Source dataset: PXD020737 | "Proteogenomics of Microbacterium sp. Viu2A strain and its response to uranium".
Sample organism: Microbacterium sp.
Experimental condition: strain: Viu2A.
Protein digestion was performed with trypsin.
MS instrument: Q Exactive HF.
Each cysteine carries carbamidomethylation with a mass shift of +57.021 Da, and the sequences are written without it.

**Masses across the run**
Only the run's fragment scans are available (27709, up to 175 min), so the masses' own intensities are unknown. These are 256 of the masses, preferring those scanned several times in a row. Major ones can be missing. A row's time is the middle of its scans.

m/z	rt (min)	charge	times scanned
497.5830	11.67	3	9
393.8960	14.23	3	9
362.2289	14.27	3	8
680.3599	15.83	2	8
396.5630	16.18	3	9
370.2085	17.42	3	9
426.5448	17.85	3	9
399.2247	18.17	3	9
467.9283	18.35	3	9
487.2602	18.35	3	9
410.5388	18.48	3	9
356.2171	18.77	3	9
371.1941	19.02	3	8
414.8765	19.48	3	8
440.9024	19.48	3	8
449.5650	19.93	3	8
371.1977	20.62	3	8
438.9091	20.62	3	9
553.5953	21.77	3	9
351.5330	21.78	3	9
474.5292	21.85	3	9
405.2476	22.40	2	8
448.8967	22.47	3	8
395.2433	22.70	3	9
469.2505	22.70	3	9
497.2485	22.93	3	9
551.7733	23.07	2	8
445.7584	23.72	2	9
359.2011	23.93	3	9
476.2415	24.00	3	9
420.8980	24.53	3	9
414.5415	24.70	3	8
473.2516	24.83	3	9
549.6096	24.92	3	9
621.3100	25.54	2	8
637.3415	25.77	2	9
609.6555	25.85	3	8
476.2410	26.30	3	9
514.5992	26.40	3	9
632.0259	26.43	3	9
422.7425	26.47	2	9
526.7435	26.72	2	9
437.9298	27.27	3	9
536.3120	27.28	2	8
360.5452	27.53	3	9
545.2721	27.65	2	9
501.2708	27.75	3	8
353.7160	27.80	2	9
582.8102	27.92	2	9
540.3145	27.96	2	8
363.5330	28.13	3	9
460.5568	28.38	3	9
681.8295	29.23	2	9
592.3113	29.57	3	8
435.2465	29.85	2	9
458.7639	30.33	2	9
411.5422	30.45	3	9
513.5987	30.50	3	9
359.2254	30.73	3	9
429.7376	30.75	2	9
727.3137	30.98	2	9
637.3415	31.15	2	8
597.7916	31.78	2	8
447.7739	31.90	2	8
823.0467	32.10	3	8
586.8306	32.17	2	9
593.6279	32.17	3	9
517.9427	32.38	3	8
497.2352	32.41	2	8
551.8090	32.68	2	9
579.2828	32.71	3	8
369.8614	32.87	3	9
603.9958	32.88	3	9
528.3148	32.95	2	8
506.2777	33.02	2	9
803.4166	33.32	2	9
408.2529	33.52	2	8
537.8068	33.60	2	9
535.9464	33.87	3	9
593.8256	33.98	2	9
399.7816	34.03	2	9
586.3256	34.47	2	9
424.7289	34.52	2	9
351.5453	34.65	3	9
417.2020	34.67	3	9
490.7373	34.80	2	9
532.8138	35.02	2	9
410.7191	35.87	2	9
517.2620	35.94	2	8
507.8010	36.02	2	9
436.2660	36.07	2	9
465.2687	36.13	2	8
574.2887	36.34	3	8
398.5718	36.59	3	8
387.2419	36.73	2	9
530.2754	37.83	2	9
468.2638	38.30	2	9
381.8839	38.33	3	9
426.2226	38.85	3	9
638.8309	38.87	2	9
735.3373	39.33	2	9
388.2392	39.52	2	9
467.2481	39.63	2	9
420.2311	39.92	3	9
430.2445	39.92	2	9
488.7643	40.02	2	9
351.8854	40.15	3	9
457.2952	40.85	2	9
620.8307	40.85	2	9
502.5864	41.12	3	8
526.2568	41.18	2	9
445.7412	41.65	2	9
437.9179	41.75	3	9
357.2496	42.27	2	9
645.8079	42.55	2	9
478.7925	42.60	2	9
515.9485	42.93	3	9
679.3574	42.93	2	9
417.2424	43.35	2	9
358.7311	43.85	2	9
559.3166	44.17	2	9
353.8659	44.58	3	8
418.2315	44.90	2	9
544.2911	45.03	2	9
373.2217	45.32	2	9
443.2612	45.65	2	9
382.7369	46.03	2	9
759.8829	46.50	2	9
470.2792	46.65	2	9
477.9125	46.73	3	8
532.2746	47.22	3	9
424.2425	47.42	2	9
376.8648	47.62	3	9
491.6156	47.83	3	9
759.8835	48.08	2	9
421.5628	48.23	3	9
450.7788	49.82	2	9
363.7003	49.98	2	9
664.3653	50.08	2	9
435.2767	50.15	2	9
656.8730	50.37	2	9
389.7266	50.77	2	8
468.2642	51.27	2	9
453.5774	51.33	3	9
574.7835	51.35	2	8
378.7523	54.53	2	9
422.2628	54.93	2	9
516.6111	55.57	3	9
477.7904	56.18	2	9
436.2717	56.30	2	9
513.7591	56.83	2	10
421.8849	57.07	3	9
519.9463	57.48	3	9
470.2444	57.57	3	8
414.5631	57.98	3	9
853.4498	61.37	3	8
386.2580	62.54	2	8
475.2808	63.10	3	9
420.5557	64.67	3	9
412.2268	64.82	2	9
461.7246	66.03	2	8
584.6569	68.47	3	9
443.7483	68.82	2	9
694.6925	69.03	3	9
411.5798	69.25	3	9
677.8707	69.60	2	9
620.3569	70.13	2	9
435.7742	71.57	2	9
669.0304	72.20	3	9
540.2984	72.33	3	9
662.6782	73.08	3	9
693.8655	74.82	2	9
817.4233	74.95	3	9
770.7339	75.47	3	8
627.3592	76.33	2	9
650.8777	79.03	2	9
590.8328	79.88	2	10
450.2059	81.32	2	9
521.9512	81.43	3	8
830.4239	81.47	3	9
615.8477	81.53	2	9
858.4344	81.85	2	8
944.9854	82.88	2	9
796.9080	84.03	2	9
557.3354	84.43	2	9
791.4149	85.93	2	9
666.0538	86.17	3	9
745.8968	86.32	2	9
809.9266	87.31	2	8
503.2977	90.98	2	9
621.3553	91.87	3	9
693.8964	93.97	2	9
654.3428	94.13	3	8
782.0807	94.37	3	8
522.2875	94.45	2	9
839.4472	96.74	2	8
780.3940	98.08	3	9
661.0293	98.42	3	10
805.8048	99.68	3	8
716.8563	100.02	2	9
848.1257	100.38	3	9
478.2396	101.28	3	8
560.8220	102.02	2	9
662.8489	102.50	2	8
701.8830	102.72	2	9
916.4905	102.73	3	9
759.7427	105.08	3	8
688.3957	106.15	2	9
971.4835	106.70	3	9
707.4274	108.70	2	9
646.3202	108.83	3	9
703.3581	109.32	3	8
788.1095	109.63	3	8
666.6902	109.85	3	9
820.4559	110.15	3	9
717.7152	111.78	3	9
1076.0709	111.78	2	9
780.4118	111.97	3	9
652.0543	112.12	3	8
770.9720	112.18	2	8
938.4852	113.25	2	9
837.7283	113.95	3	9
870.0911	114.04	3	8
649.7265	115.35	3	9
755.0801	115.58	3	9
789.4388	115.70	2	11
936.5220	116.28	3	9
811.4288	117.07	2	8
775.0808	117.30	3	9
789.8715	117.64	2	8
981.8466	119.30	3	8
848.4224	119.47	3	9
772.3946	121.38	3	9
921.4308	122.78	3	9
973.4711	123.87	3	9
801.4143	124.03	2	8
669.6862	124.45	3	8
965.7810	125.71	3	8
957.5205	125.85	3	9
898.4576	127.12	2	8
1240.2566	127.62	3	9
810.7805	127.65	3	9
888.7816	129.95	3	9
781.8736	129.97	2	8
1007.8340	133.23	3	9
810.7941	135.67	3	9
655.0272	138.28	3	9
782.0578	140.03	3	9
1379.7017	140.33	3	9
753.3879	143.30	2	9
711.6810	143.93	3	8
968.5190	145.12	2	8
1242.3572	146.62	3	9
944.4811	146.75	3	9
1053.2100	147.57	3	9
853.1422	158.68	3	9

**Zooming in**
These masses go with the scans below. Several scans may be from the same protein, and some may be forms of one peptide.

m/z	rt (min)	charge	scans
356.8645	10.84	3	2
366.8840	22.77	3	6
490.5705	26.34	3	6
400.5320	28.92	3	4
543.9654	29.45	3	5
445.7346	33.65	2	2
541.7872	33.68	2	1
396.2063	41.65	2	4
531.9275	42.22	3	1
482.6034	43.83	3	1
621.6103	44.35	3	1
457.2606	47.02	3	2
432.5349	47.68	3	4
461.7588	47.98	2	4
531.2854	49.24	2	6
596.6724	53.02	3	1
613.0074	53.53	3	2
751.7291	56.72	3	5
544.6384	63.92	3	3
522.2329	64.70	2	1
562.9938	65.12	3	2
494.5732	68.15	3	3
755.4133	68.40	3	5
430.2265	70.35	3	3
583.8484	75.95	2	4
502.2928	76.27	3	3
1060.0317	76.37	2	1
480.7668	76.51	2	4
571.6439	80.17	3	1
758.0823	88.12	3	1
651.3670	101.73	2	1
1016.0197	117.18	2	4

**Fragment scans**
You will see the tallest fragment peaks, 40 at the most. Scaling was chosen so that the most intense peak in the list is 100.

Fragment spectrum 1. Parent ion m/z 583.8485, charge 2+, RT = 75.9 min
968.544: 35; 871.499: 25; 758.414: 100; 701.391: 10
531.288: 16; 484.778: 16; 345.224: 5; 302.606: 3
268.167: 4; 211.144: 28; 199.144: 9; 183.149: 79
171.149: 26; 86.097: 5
Shortlist:
1. VVPIGGLGEIGR: very strong
Protein: Ribonuclease J (rnj, A0A4Y4BDZ1, Microbacterium maritypicum)
Explained peaks: [(86.097, "imm(L/I)"), (171.149, "a2"), (183.149, "int. PI-CO"), (199.144, "b2"), (211.144, "int. PI"), (268.167, "int. PIG"), (345.224, "y3"), (484.778, "y10^2"), (531.288, "y5"), (701.391, "y7"), (758.414, "y8"), (871.499, "y9"), (968.544, "y10")]

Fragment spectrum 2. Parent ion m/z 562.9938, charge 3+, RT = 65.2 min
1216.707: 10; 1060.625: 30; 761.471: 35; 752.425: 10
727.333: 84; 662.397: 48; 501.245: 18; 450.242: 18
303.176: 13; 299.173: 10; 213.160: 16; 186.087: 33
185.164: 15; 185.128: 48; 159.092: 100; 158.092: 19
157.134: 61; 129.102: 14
Shortlist:
1. LANATGVGNKVVLFGAR: very strong
Protein: Phosphoribosylformylglycinamidine synthase subunit PurL (purL, A0AAJ5VBL7, Microbacterium maritypicum)
Explained peaks: [(157.134, "a2"), (158.092, "y1-NH3"), (185.128, "b2"), (185.164, "int. VL-CO"), (186.087, "int. AN"), (213.160, "int. VL"), (299.173, "b3"), (303.176, "y3"), (450.242, "y4"), (662.397, "y6"), (761.471, "y7"), (1060.625, "y10"), (1216.707, "y12")]

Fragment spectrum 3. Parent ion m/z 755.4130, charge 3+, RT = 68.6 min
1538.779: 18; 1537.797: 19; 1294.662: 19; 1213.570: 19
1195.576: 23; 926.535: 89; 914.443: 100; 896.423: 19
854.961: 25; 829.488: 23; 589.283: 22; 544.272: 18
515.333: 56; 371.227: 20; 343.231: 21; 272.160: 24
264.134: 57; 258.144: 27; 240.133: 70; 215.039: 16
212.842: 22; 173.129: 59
Shortlist:
1. VTGLVEKPAQEDAPSNLAVIGR: strong
Protein: UTP--glucose-1-phosphate uridylyltransferase (galU, A0AAD3X3Z9, Microbacterium maritypicum)
Explained peaks: [(173.129, "a2"), (240.133, "b3-H2O"), (258.144, "b3"), (272.160, "int. TGL"), (343.231, "a4"), (371.227, "b4"), (515.333, "y5"), (829.488, "y8"), (926.535, "y9"), (1537.797, "y15")]

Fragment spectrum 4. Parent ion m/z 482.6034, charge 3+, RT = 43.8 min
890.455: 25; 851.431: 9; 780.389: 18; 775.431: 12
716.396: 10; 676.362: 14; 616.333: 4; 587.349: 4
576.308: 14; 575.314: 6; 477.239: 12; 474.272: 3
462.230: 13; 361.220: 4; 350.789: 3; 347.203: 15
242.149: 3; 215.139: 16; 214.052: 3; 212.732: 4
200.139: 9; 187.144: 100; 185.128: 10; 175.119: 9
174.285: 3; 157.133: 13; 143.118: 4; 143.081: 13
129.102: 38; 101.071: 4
Shortlist:
1. TLAAAKDVTLDTAR: very strong
Protein: ATP synthase subunit delta (atpH, A0AAD3ZZS2, Microbacterium maritypicum)
Explained peaks: [(143.081, "int. AA"), (157.133, "int. LA-CO"), (175.119, "y1"), (185.128, "int. LA"), (187.144, "a2"), (200.139, "int. AK"), (215.139, "b2"), (347.203, "y3"), (462.230, "y4"), (575.314, "y5"), (616.333, "y12^2"), (676.362, "y6"), (775.431, "y7"), (890.455, "y8")]

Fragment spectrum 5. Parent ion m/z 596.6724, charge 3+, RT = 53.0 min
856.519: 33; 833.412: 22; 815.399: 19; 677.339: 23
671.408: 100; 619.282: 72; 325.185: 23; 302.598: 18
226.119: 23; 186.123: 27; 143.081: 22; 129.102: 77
Shortlist:
1. REGFELTVGKPQVVTK: strong
Protein: Translational GTPase TypA (typA, A0ACD4B2Q7, Microbacterium maritypicum)
Explained peaks: [(129.102, "y1-H2O"), (186.123, "int. GK"), (226.119, "int. PQ"), (325.185, "int. PQV"), (619.282, "b5"), (671.408, "y6"), (815.399, "b7-H2O"), (833.412, "b7"), (856.519, "y8")]

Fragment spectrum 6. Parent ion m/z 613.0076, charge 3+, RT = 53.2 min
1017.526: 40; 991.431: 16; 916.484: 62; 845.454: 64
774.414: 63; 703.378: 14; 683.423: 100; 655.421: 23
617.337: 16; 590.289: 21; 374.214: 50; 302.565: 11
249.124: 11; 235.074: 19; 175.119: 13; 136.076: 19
Shortlist:
1. GRVVATVHTAAALTDAQR: very strong
Protein: ATP synthase subunit delta (atpH, A0AAD3ZZS2, Microbacterium maritypicum)
Explained peaks: [(175.119, "y1"), (374.214, "y3"), (590.289, "y5"), (655.421, "a7"), (683.423, "b7"), (703.378, "y6"), (774.414, "y7"), (845.454, "y8"), (916.484, "y9"), (1017.526, "y10")]

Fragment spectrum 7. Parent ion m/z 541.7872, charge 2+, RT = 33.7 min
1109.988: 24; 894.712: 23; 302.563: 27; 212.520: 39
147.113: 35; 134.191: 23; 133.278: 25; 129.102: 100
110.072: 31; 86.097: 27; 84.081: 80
Shortlist:
1. KFNMQLSSK: weak
Protein: Threonine aldolase (MLI01_26260, A0A4Y4B7D6, Microbacterium maritypicum), if the peptide is right
Explained peaks: [(84.081, "imm(K-NH3)"), (86.097, "imm(L/I)"), (129.102, "y1-H2O"), (147.113, "y1")]

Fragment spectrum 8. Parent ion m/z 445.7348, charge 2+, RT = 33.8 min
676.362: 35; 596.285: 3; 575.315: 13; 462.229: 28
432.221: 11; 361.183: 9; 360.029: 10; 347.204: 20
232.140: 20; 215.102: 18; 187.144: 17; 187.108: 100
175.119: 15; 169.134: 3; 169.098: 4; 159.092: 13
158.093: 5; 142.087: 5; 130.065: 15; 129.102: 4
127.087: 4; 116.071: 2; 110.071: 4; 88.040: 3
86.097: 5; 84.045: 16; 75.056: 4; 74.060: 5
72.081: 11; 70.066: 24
Relative to scan 4, this peptide measures about 555.33 Da lighter. Shared peaks include that scan's y1, y3, y4, y5 and y6.
Shortlist:
1. DVTLDTAR: very strong
Protein: ATP synthase subunit delta (atpH, A0AAD3ZZS2, Microbacterium maritypicum)
Explained peaks: [(72.081, "imm(V)"), (74.060, "imm(T)"), (86.097, "imm(L/I)"), (88.040, "a1"), (158.093, "y1-NH3"), (175.119, "y1"), (187.108, "a2"), (215.102, "b2"), (347.204, "y3"), (462.229, "y4"), (575.315, "y5"), (676.362, "y6")]

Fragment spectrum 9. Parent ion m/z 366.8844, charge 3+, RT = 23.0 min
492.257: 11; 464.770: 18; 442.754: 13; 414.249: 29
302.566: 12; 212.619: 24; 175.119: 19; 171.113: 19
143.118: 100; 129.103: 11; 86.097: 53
Shortlist:
1. GITPLRGTQR: strong
Protein: Molecular chaperone DnaJ (dnaJ, A0ACD4BAN5, Microbacterium maritypicum)
Explained peaks: [(86.097, "imm(L/I)"), (143.118, "a2"), (171.113, "b2"), (175.119, "y1"), (414.249, "y7^2"), (464.770, "y8^2")]

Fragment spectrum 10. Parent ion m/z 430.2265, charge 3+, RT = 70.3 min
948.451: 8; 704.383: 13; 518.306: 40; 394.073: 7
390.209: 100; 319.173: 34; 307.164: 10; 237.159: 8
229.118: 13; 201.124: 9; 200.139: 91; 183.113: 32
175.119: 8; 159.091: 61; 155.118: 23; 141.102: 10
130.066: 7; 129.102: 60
Shortlist:
1. NLLDEWKASGR: weak
2. DLLDQWKASGR: weak
Protein: DNA repair ATPase (MLI01_19190, A0A4Y4B9R2, Microbacterium maritypicum), if the peptide is right
Explained peaks under the best match: [(159.091, "imm(W)"), (175.119, "y1"), (200.139, "a2"), (201.124, "int. LD-CO"), (229.118, "int. LD"), (319.173, "y3"), (390.209, "y4"), (518.306, "y5"), (704.383, "y6"), (948.451, "y8")]

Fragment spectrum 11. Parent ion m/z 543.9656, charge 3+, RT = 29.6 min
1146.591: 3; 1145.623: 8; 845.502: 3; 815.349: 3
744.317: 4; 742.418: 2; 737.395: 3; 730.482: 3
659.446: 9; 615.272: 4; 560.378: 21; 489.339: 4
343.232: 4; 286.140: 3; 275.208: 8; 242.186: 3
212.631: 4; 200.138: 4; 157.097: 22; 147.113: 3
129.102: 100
Shortlist:
1. GVEAKN(deam)GQDAVATLKK: strong
Protein: 30S ribosomal protein S7 (rpsG, A0ACD4B4C4, Microbacterium maritypicum)
Explained peaks: [(129.102, "a2"), (147.113, "y1"), (157.097, "b2"), (200.138, "int. AK"), (242.186, "int. LK"), (275.208, "y2"), (286.140, "b3"), (343.232, "int. TLK"), (489.339, "y4"), (560.378, "y5"), (659.446, "y6"), (730.482, "y7"), (737.395, "y14^2"), (845.502, "y8"), (1145.623, "y11")]

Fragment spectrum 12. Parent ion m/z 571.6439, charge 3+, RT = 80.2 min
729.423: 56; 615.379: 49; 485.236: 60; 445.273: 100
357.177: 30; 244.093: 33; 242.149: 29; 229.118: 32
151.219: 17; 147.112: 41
Shortlist:
1. LQNEILDASNGLGAAVK: strong
Protein: 30S ribosomal protein S7 (rpsG, A0ACD4B4C4, Microbacterium maritypicum)
Explained peaks: [(147.112, "y1"), (229.118, "int. LD"), (242.149, "b2"), (244.093, "int. NE"), (357.177, "int. NEI"), (445.273, "y5"), (485.236, "b4"), (615.379, "y7"), (729.423, "y8")]

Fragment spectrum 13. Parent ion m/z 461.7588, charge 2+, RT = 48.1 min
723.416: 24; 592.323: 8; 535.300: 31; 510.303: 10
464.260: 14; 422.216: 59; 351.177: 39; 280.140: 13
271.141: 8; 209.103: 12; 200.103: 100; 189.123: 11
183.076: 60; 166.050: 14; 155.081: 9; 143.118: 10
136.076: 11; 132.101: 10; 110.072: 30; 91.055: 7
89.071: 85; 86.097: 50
Shortlist:
1. AQAAAHALGL: very strong
Protein: Argininosuccinate lyase (argH, A0A4Y4B697, Microbacterium maritypicum)
Explained peaks: [(86.097, "imm(L/I)"), (110.072, "imm(H)"), (132.101, "y1"), (183.076, "b2-NH3"), (189.123, "y2"), (200.103, "b2"), (209.103, "int. AH"), (271.141, "b3"), (280.140, "int. AAH"), (351.177, "int. AAAH"), (510.303, "y5"), (723.416, "y8")]

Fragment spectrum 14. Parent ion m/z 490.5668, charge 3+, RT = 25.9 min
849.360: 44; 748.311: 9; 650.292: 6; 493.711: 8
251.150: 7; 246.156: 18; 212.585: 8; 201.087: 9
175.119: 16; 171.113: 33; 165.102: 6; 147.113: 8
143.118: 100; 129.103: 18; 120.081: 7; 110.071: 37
Shortlist:
1. AVAELHTDEEEAR: very strong
Protein: WYL domain-containing protein (F6W70_08145, A0AAD3X508, Microbacterium maritypicum)
Explained peaks: [(110.071, "imm(H)"), (143.118, "a2"), (171.113, "b2"), (175.119, "y1"), (201.087, "int. AE"), (246.156, "y2"), (251.150, "int. LH"), (493.711, "y8^2"), (650.292, "y11^2"), (748.311, "y6"), (849.360, "y7")]

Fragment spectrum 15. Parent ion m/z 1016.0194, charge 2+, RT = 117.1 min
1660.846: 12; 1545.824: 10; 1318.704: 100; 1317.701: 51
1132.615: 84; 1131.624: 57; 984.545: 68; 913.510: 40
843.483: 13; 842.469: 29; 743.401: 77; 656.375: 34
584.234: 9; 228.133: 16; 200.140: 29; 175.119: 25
Shortlist:
1. NLGSDGGLWFAAVSPAAIER: strong
Protein: phosphoserine transaminase (F6W70_04055, A0AAD3ZZJ2, Microbacterium maritypicum)
Explained peaks: [(175.119, "y1"), (200.140, "a2"), (228.133, "b2"), (584.234, "b7-NH3"), (656.375, "y6"), (743.401, "y7"), (842.469, "y8"), (913.510, "y9"), (984.545, "y10"), (1131.624, "y11"), (1317.701, "y12")]

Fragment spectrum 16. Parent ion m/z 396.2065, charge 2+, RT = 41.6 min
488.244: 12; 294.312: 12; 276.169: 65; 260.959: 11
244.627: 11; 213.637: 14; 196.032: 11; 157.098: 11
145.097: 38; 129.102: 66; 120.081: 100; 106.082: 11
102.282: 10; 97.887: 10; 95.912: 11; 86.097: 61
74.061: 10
Shortlist:
1. GVFPDTR: strong
Protein: Acetolactate synthase I/II/III large subunit (ilvB, A0A4Y4B804, Microbacterium maritypicum)
Explained peaks: [(74.061, "imm(T)"), (120.081, "imm(F)"), (129.102, "a2"), (157.098, "b2"), (244.627, "y4^2"), (276.169, "y2"), (488.244, "y4")]

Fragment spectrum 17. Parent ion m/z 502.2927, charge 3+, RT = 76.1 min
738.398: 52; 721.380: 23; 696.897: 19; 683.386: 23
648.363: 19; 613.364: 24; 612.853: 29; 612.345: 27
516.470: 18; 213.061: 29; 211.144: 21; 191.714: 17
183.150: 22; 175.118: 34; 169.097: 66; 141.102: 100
Shortlist:
1. IPATVTALPFYRR: strong
Protein: Aminomethyltransferase (gcvT, A0A4Y4B4X4, Microbacterium maritypicum)
Explained peaks: [(175.118, "y1"), (183.150, "a2"), (211.144, "b2"), (612.345, "y10^2"), (721.380, "y5-NH3"), (738.398, "y5")]

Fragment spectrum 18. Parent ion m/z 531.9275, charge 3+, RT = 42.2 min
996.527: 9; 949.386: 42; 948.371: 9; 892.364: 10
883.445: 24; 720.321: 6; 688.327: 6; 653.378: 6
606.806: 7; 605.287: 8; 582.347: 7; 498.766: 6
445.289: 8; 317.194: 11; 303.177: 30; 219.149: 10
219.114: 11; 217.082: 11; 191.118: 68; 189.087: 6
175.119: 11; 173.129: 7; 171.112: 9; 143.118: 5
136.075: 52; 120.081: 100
Shortlist:
1. AFYSELDDAHKAAR: very strong
Protein: DNA repair ATPase (MLI01_19190, A0A4Y4B9R2, Microbacterium maritypicum)
Explained peaks: [(120.081, "imm(F)"), (136.075, "imm(Y)"), (175.119, "y1"), (189.087, "int. SE-CO"), (191.118, "a2"), (217.082, "int. SE"), (219.114, "b2"), (317.194, "y3"), (445.289, "y4"), (498.766, "y9^2"), (582.347, "y5"), (606.806, "y11^2"), (653.378, "y6"), (688.327, "y12^2"), (883.445, "y8"), (996.527, "y9")]

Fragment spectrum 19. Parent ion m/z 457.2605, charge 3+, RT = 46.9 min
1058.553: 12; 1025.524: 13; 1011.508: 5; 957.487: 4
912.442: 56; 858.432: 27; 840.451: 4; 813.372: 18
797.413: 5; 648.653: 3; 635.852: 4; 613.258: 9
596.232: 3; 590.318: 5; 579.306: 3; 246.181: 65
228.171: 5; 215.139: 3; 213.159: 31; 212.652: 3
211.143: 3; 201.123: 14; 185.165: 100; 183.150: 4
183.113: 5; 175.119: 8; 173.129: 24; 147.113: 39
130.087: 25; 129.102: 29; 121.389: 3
Shortlist:
1. VIVTVPREDDVK: weak
2. VLVTVPREDDVK: weak
Protein: Phosphoribosylformylglycinamidine synthase subunit PurL (purL, A0AAJ5VBL7, Microbacterium maritypicum)
Explained peaks under the best match: [(129.102, "y1-H2O"), (130.087, "y1-NH3"), (147.113, "y1"), (173.129, "int. VT-CO"), (183.113, "int. VT-H2O"), (185.165, "a2"), (201.123, "int. VT"), (213.159, "b2"), (228.171, "y2-H2O"), (246.181, "y2"), (579.306, "y10^2"), (613.258, "int. PREDD"), (635.852, "y11^2"), (858.432, "y7"), (957.487, "y8"), (1058.553, "y9")]

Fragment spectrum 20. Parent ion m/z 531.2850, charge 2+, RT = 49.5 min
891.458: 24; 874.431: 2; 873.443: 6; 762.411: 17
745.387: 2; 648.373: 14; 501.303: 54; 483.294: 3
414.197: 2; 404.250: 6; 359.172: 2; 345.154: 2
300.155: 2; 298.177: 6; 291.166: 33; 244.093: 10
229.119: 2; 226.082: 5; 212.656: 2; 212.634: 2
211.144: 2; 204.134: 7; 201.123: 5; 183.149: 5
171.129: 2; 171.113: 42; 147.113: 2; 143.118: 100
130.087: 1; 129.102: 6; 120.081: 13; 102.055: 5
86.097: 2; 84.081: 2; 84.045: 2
Shortlist:
1. AVENFPISGK: very strong
Protein: Fumarate hydratase class II (fumC, A0AAD3X3T4, Microbacterium maritypicum)
Explained peaks: [(84.045, "imm(E-H2O)"), (84.081, "imm(K-NH3)"), (86.097, "imm(L/I)"), (102.055, "imm(E)"), (120.081, "imm(F)"), (129.102, "y1-H2O"), (130.087, "y1-NH3"), (143.118, "a2"), (147.113, "y1"), (171.113, "b2"), (183.149, "int. PI-CO"), (201.123, "int. IS"), (204.134, "y2"), (211.144, "int. PI"), (226.082, "int. EN-H2O"), (229.119, "int. VE"), (244.093, "int. EN"), (291.166, "y3"), (298.177, "int. PIS"), (300.155, "b3"), (359.172, "int. NFP"), (404.250, "y4"), (414.197, "b4"), (483.294, "y5-H2O"), (501.303, "y5"), (648.373, "y6"), (745.387, "y7-NH3"), (762.411, "y7"), (873.443, "y8-H2O"), (874.431, "y8-NH3"), (891.458, "y8")]

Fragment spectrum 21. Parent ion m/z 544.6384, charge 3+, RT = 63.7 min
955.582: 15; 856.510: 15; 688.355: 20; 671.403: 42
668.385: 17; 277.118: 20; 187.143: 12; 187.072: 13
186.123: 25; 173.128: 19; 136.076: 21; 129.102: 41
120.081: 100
Shortlist:
1. EGFELTVGKPQVVTK: strong
Protein: Translational GTPase TypA (typA, A0ACD4B2Q7, Microbacterium maritypicum)
Explained peaks: [(120.081, "imm(F)"), (129.102, "y1-H2O"), (186.123, "int. GK"), (187.072, "b2"), (277.118, "int. FE"), (671.403, "y6"), (856.510, "y8"), (955.582, "y9")]

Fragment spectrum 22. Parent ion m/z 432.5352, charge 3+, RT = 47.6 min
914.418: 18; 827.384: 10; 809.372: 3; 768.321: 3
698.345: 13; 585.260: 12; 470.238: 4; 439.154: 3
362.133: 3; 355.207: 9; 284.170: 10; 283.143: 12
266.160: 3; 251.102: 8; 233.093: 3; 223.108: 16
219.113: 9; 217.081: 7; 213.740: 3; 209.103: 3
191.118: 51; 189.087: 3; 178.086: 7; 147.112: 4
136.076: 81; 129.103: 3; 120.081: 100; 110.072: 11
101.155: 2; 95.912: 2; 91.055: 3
Relative to scan 18, this peptide measures about 298.18 Da lighter. Recurring here: that scan's b2. Moved by the same mass: that scan's y4 to 147.112 (y1 here), y5 to 284.170 (y2 here), y6 to 355.207 (y3 here), y8 to 585.260 (y5 here), y9 to 698.345 (y6 here).
Shortlist:
1. AFYSELDDAHK: very strong
Protein: DNA repair ATPase (MLI01_19190, A0A4Y4B9R2, Microbacterium maritypicum)
Explained peaks: [(110.072, "imm(H)"), (120.081, "imm(F)"), (129.103, "y1-H2O"), (136.076, "imm(Y)"), (147.112, "y1"), (189.087, "int. SE-CO"), (191.118, "a2"), (209.103, "int. AH"), (217.081, "int. SE"), (219.113, "b2"), (223.108, "int. YS-CO"), (233.093, "int. YS-H2O"), (251.102, "int. YS"), (266.160, "y2-H2O"), (284.170, "y2"), (355.207, "y3"), (439.154, "int. DDAH"), (470.238, "y4"), (585.260, "y5"), (698.345, "y6"), (809.372, "y7-H2O"), (827.384, "y7"), (914.418, "y8")]

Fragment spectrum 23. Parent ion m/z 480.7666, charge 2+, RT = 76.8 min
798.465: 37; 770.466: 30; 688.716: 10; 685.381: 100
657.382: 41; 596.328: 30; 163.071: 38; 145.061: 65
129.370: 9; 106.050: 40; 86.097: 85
Shortlist:
1. RAWLSALGS: strong
Protein: DNA repair ATPase (MLI01_19190, A0A4Y4B9R2, Microbacterium maritypicum)
Explained peaks: [(86.097, "imm(L/I)"), (106.050, "y1"), (145.061, "y2-H2O"), (163.071, "y2"), (596.328, "b5-H2O"), (657.382, "a6"), (685.381, "b6"), (770.466, "a7"), (798.465, "b7")]

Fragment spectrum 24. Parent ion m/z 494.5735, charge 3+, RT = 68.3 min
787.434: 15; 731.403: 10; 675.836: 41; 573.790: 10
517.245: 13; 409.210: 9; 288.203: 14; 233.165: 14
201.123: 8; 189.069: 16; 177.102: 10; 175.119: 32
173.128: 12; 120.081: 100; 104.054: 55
Shortlist:
1. MGFLTDDELRER: very strong
Protein: Glucose-1-phosphate thymidylyltransferase RfbA (rfbA, A0ACD4B2Y3, Microbacterium maritypicum)
Explained peaks: [(104.054, "imm(M)"), (120.081, "imm(F)"), (175.119, "y1"), (189.069, "b2"), (409.210, "y6^2"), (517.245, "y8^2"), (573.790, "y9^2"), (675.836, "y11^2")]

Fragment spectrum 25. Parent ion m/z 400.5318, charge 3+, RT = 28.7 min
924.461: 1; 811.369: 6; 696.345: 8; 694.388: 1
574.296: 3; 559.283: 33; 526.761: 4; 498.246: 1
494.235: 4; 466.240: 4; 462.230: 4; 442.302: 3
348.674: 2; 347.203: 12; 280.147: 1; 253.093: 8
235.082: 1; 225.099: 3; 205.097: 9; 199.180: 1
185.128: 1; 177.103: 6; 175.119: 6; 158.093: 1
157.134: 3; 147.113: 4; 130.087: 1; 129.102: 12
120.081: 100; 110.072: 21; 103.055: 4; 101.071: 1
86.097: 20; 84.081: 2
Shortlist:
1. FGAIDHPDTAR: very strong
Protein: Phosphoribosylformylglycinamidine synthase subunit PurL (purL, A0AAJ5VBL7, Microbacterium maritypicum)
Explained peaks: [(86.097, "imm(L/I)"), (110.072, "imm(H)"), (120.081, "imm(F)"), (157.134, "int. AI-CO"), (158.093, "y1-NH3"), (175.119, "y1"), (177.103, "a2"), (185.128, "int. AI"), (205.097, "b2"), (225.099, "int. DH-CO"), (253.093, "int. DH"), (280.147, "y5^2"), (347.203, "y3"), (348.674, "y6^2"), (462.230, "y4"), (498.246, "y9^2"), (526.761, "y10^2"), (559.283, "y5"), (696.345, "y6"), (811.369, "y7"), (924.461, "y8")]

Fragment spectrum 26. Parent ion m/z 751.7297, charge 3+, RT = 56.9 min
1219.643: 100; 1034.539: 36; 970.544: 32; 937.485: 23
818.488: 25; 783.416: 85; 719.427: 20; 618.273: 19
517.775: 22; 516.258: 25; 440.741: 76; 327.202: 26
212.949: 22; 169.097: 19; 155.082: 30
Shortlist:
1. SANEPTKPTPPVPGPPAVPM(ox)PR: weak
Protein: DNA repair ATPase (MLI01_19190, A0A4Y4B9R2, Microbacterium maritypicum), if the peptide is right
Explained peaks: [(155.082, "int. PG"), (169.097, "int. PA"), (327.202, "int. PTK"), (440.741, "y8^2"), (516.258, "y4"), (517.775, "y10^2"), (783.416, "y7"), (937.485, "y9"), (970.544, "y10-CH4SO"), (1034.539, "y10"), (1219.643, "b12")]

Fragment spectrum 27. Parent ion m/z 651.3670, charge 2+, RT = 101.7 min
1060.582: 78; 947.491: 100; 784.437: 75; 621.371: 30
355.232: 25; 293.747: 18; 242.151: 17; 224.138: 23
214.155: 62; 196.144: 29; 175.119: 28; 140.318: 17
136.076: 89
Shortlist:
1. QLLYYYGLLR: very strong
Protein: ATP-binding cassette domain-containing protein (PWF71_05685, A0AAJ5VDD9, Microbacterium maritypicum)
Explained peaks: [(136.076, "imm(Y)"), (175.119, "y1"), (214.155, "a2"), (224.138, "b2-H2O"), (242.151, "b2"), (355.232, "b3"), (621.371, "y5"), (784.437, "y6"), (947.491, "y7"), (1060.582, "y8")]

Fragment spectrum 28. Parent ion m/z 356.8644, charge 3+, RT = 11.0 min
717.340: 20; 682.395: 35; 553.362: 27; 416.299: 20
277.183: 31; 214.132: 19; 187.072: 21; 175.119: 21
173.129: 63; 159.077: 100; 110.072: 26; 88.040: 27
Shortlist:
1. DATVEHKLR: very strong
Protein: Trigger factor (tig, A0A4Y4B2X6, Microbacterium maritypicum)
Explained peaks: [(88.040, "a1"), (110.072, "imm(H)"), (159.077, "a2"), (175.119, "y1"), (187.072, "b2"), (277.183, "y4^2"), (416.299, "y3"), (553.362, "y4"), (682.395, "y5")]

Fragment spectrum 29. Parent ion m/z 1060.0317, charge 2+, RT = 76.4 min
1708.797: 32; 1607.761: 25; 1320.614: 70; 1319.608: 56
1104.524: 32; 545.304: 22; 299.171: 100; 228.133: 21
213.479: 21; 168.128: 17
Shortlist:
1. LNALTSSLSEATEQEAQQAK: weak
Protein: a variant or close relative of DNA repair ATPase (MLI01_19190, A0A4Y4B9R2, Microbacterium maritypicum), if the peptide is right
Explained peaks: [(228.133, "b2"), (299.171, "b3"), (545.304, "y5"), (1319.608, "y12"), (1320.614, "y12 13C")]

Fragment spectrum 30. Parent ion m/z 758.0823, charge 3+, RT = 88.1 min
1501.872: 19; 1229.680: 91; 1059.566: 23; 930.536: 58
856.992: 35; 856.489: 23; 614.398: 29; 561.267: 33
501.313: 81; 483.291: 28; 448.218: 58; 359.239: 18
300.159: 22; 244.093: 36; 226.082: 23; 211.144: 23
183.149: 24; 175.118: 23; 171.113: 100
Shortlist:
1. AVENFPISGKGLESTQIAALAR: strong
Protein: Fumarate hydratase class II (fumC, A0AAD3X3T4, Microbacterium maritypicum)
Explained peaks: [(171.113, "b2"), (175.118, "y1"), (183.149, "int. PI-CO"), (211.144, "int. PI"), (226.082, "int. EN-H2O"), (244.093, "int. EN"), (300.159, "b3"), (359.239, "y3"), (483.291, "int. PISGK"), (501.313, "y5"), (561.267, "b5"), (614.398, "y6"), (856.489, "y17^2"), (856.992, "y17^2 13C"), (930.536, "y9"), (1059.566, "y10"), (1229.680, "y12")]

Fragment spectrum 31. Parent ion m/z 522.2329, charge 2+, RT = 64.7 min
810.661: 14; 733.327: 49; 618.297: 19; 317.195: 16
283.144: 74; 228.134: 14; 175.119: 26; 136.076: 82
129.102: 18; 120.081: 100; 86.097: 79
Shortlist:
1. FYDWDAAR: very strong
Protein: a variant or close relative of Threonine aldolase (MLI01_26260, A0A4Y4B7D6, Microbacterium maritypicum)
Explained peaks: [(120.081, "imm(F)"), (136.076, "imm(Y)"), (175.119, "y1"), (283.144, "a2"), (317.195, "y3"), (618.297, "y5"), (733.327, "y6")]

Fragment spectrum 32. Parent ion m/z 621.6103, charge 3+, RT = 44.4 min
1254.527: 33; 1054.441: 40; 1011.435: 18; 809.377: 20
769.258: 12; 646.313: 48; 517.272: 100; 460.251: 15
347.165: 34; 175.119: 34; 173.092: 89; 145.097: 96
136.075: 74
Shortlist:
1. TALADHDQSDYEGLGDR: very strong
Protein: ABC-F family ATP-binding cassette domain-containing protein (F6W70_14875, A0AAD3X217, Microbacterium maritypicum)
Explained peaks: [(136.075, "imm(Y)"), (145.097, "a2"), (173.092, "b2"), (175.119, "y1"), (347.165, "y3"), (460.251, "y4"), (517.272, "y5"), (646.313, "y6"), (809.377, "y7"), (1011.435, "y9"), (1054.441, "b10"), (1254.527, "y11")]

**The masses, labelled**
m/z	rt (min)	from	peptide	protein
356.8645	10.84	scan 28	DATVEHKLR	tig
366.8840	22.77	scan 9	GITPLRGTQR	dnaJ
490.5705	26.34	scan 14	AVAELHTDEEEAR	WYL domain-containing protein (A0AAD3X508)
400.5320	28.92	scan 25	FGAIDHPDTAR	purL
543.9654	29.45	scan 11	GVEAKN(deam)GQDAVATLKK	rpsG
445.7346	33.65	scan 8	DVTLDTAR	atpH
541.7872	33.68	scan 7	KFNMQLSSK (uncertain)	Threonine aldolase (A0A4Y4B7D6), if the peptide is right
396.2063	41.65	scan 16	GVFPDTR	ilvB
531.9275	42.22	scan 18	AFYSELDDAHKAAR	DNA repair ATPase (A0A4Y4B9R2)
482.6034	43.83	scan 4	TLAAAKDVTLDTAR	atpH
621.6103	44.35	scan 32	TALADHDQSDYEGLGDR	ABC-F family ATP-binding cassette domain-containing protein (A0AAD3X217)
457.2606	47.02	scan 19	VIVTVPREDDVK (I or L uncertain)	purL
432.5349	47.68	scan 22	AFYSELDDAHK	DNA repair ATPase (A0A4Y4B9R2)
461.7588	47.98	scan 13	AQAAAHALGL	argH
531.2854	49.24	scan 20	AVENFPISGK	fumC
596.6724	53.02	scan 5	REGFELTVGKPQVVTK	typA
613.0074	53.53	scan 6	GRVVATVHTAAALTDAQR	atpH
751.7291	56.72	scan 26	SANEPTKPTPPVPGPPAVPM(ox)PR (uncertain)	DNA repair ATPase (A0A4Y4B9R2), if the peptide is right
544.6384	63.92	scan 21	EGFELTVGKPQVVTK	typA
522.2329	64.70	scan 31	FYDWDAAR	a variant or close relative of Threonine aldolase (A0A4Y4B7D6)
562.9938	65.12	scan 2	LANATGVGNKVVLFGAR	purL
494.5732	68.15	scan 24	MGFLTDDELRER	rfbA
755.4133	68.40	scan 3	VTGLVEKPAQEDAPSNLAVIGR	galU
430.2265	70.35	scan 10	NLLDEWKASGR (only a guess)	DNA repair ATPase (A0A4Y4B9R2), if the peptide is right
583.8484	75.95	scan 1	VVPIGGLGEIGR	rnj
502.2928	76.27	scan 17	IPATVTALPFYRR	gcvT
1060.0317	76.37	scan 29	LNALTSSLSEATEQEAQQAK (uncertain)	a variant or close relative of DNA repair ATPase (A0A4Y4B9R2), if the peptide is right
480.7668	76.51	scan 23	RAWLSALGS	DNA repair ATPase (A0A4Y4B9R2)
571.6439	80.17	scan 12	LQNEILDASNGLGAAVK	rpsG
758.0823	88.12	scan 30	AVENFPISGKGLESTQIAALAR	fumC
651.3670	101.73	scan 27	QLLYYYGLLR	ATP-binding cassette domain-containing protein (A0AAJ5VDD9)
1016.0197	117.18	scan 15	NLGSDGGLWFAAVSPAAIER	phosphoserine transaminase (A0AAD3ZZJ2)

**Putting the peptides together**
- Scans 2, 19 and 25: 3 peptides of Phosphoribosylformylglycinamidine synthase subunit PurL (purL, A0AAJ5VBL7, Microbacterium maritypicum). These scans cover residues 155-165, 217-233 and 706-717 of its 776 residues.
- Scans 4, 6 and 8: 3 peptides of ATP synthase subunit delta (atpH, A0AAD3ZZS2, Microbacterium maritypicum). These scans cover residues 15-28 and 191-208 of its 263 residues.
- Scans 5 and 21: 2 peptides of Translational GTPase TypA (typA, A0ACD4B2Q7, Microbacterium maritypicum). These scans cover residues 402-417 of its 637 residues.
- Scans 11 and 12: 2 peptides of 30S ribosomal protein S7 (rpsG, A0ACD4B4C4, Microbacterium maritypicum). These scans cover residues 49-64 and 120-136 of its 156 residues.
- Scans 18, 22 and 23: 3 peptides of DNA repair ATPase (MLI01_19190, A0A4Y4B9R2, Microbacterium maritypicum). These scans cover residues 235-248 and 442-450 of its 450 residues. Scans 10, 26 and 29 may belong here too.
- Scans 20 and 30: 2 peptides of Fumarate hydratase class II (fumC, A0AAD3X3T4, Microbacterium maritypicum). These scans cover residues 31-52 of its 464 residues.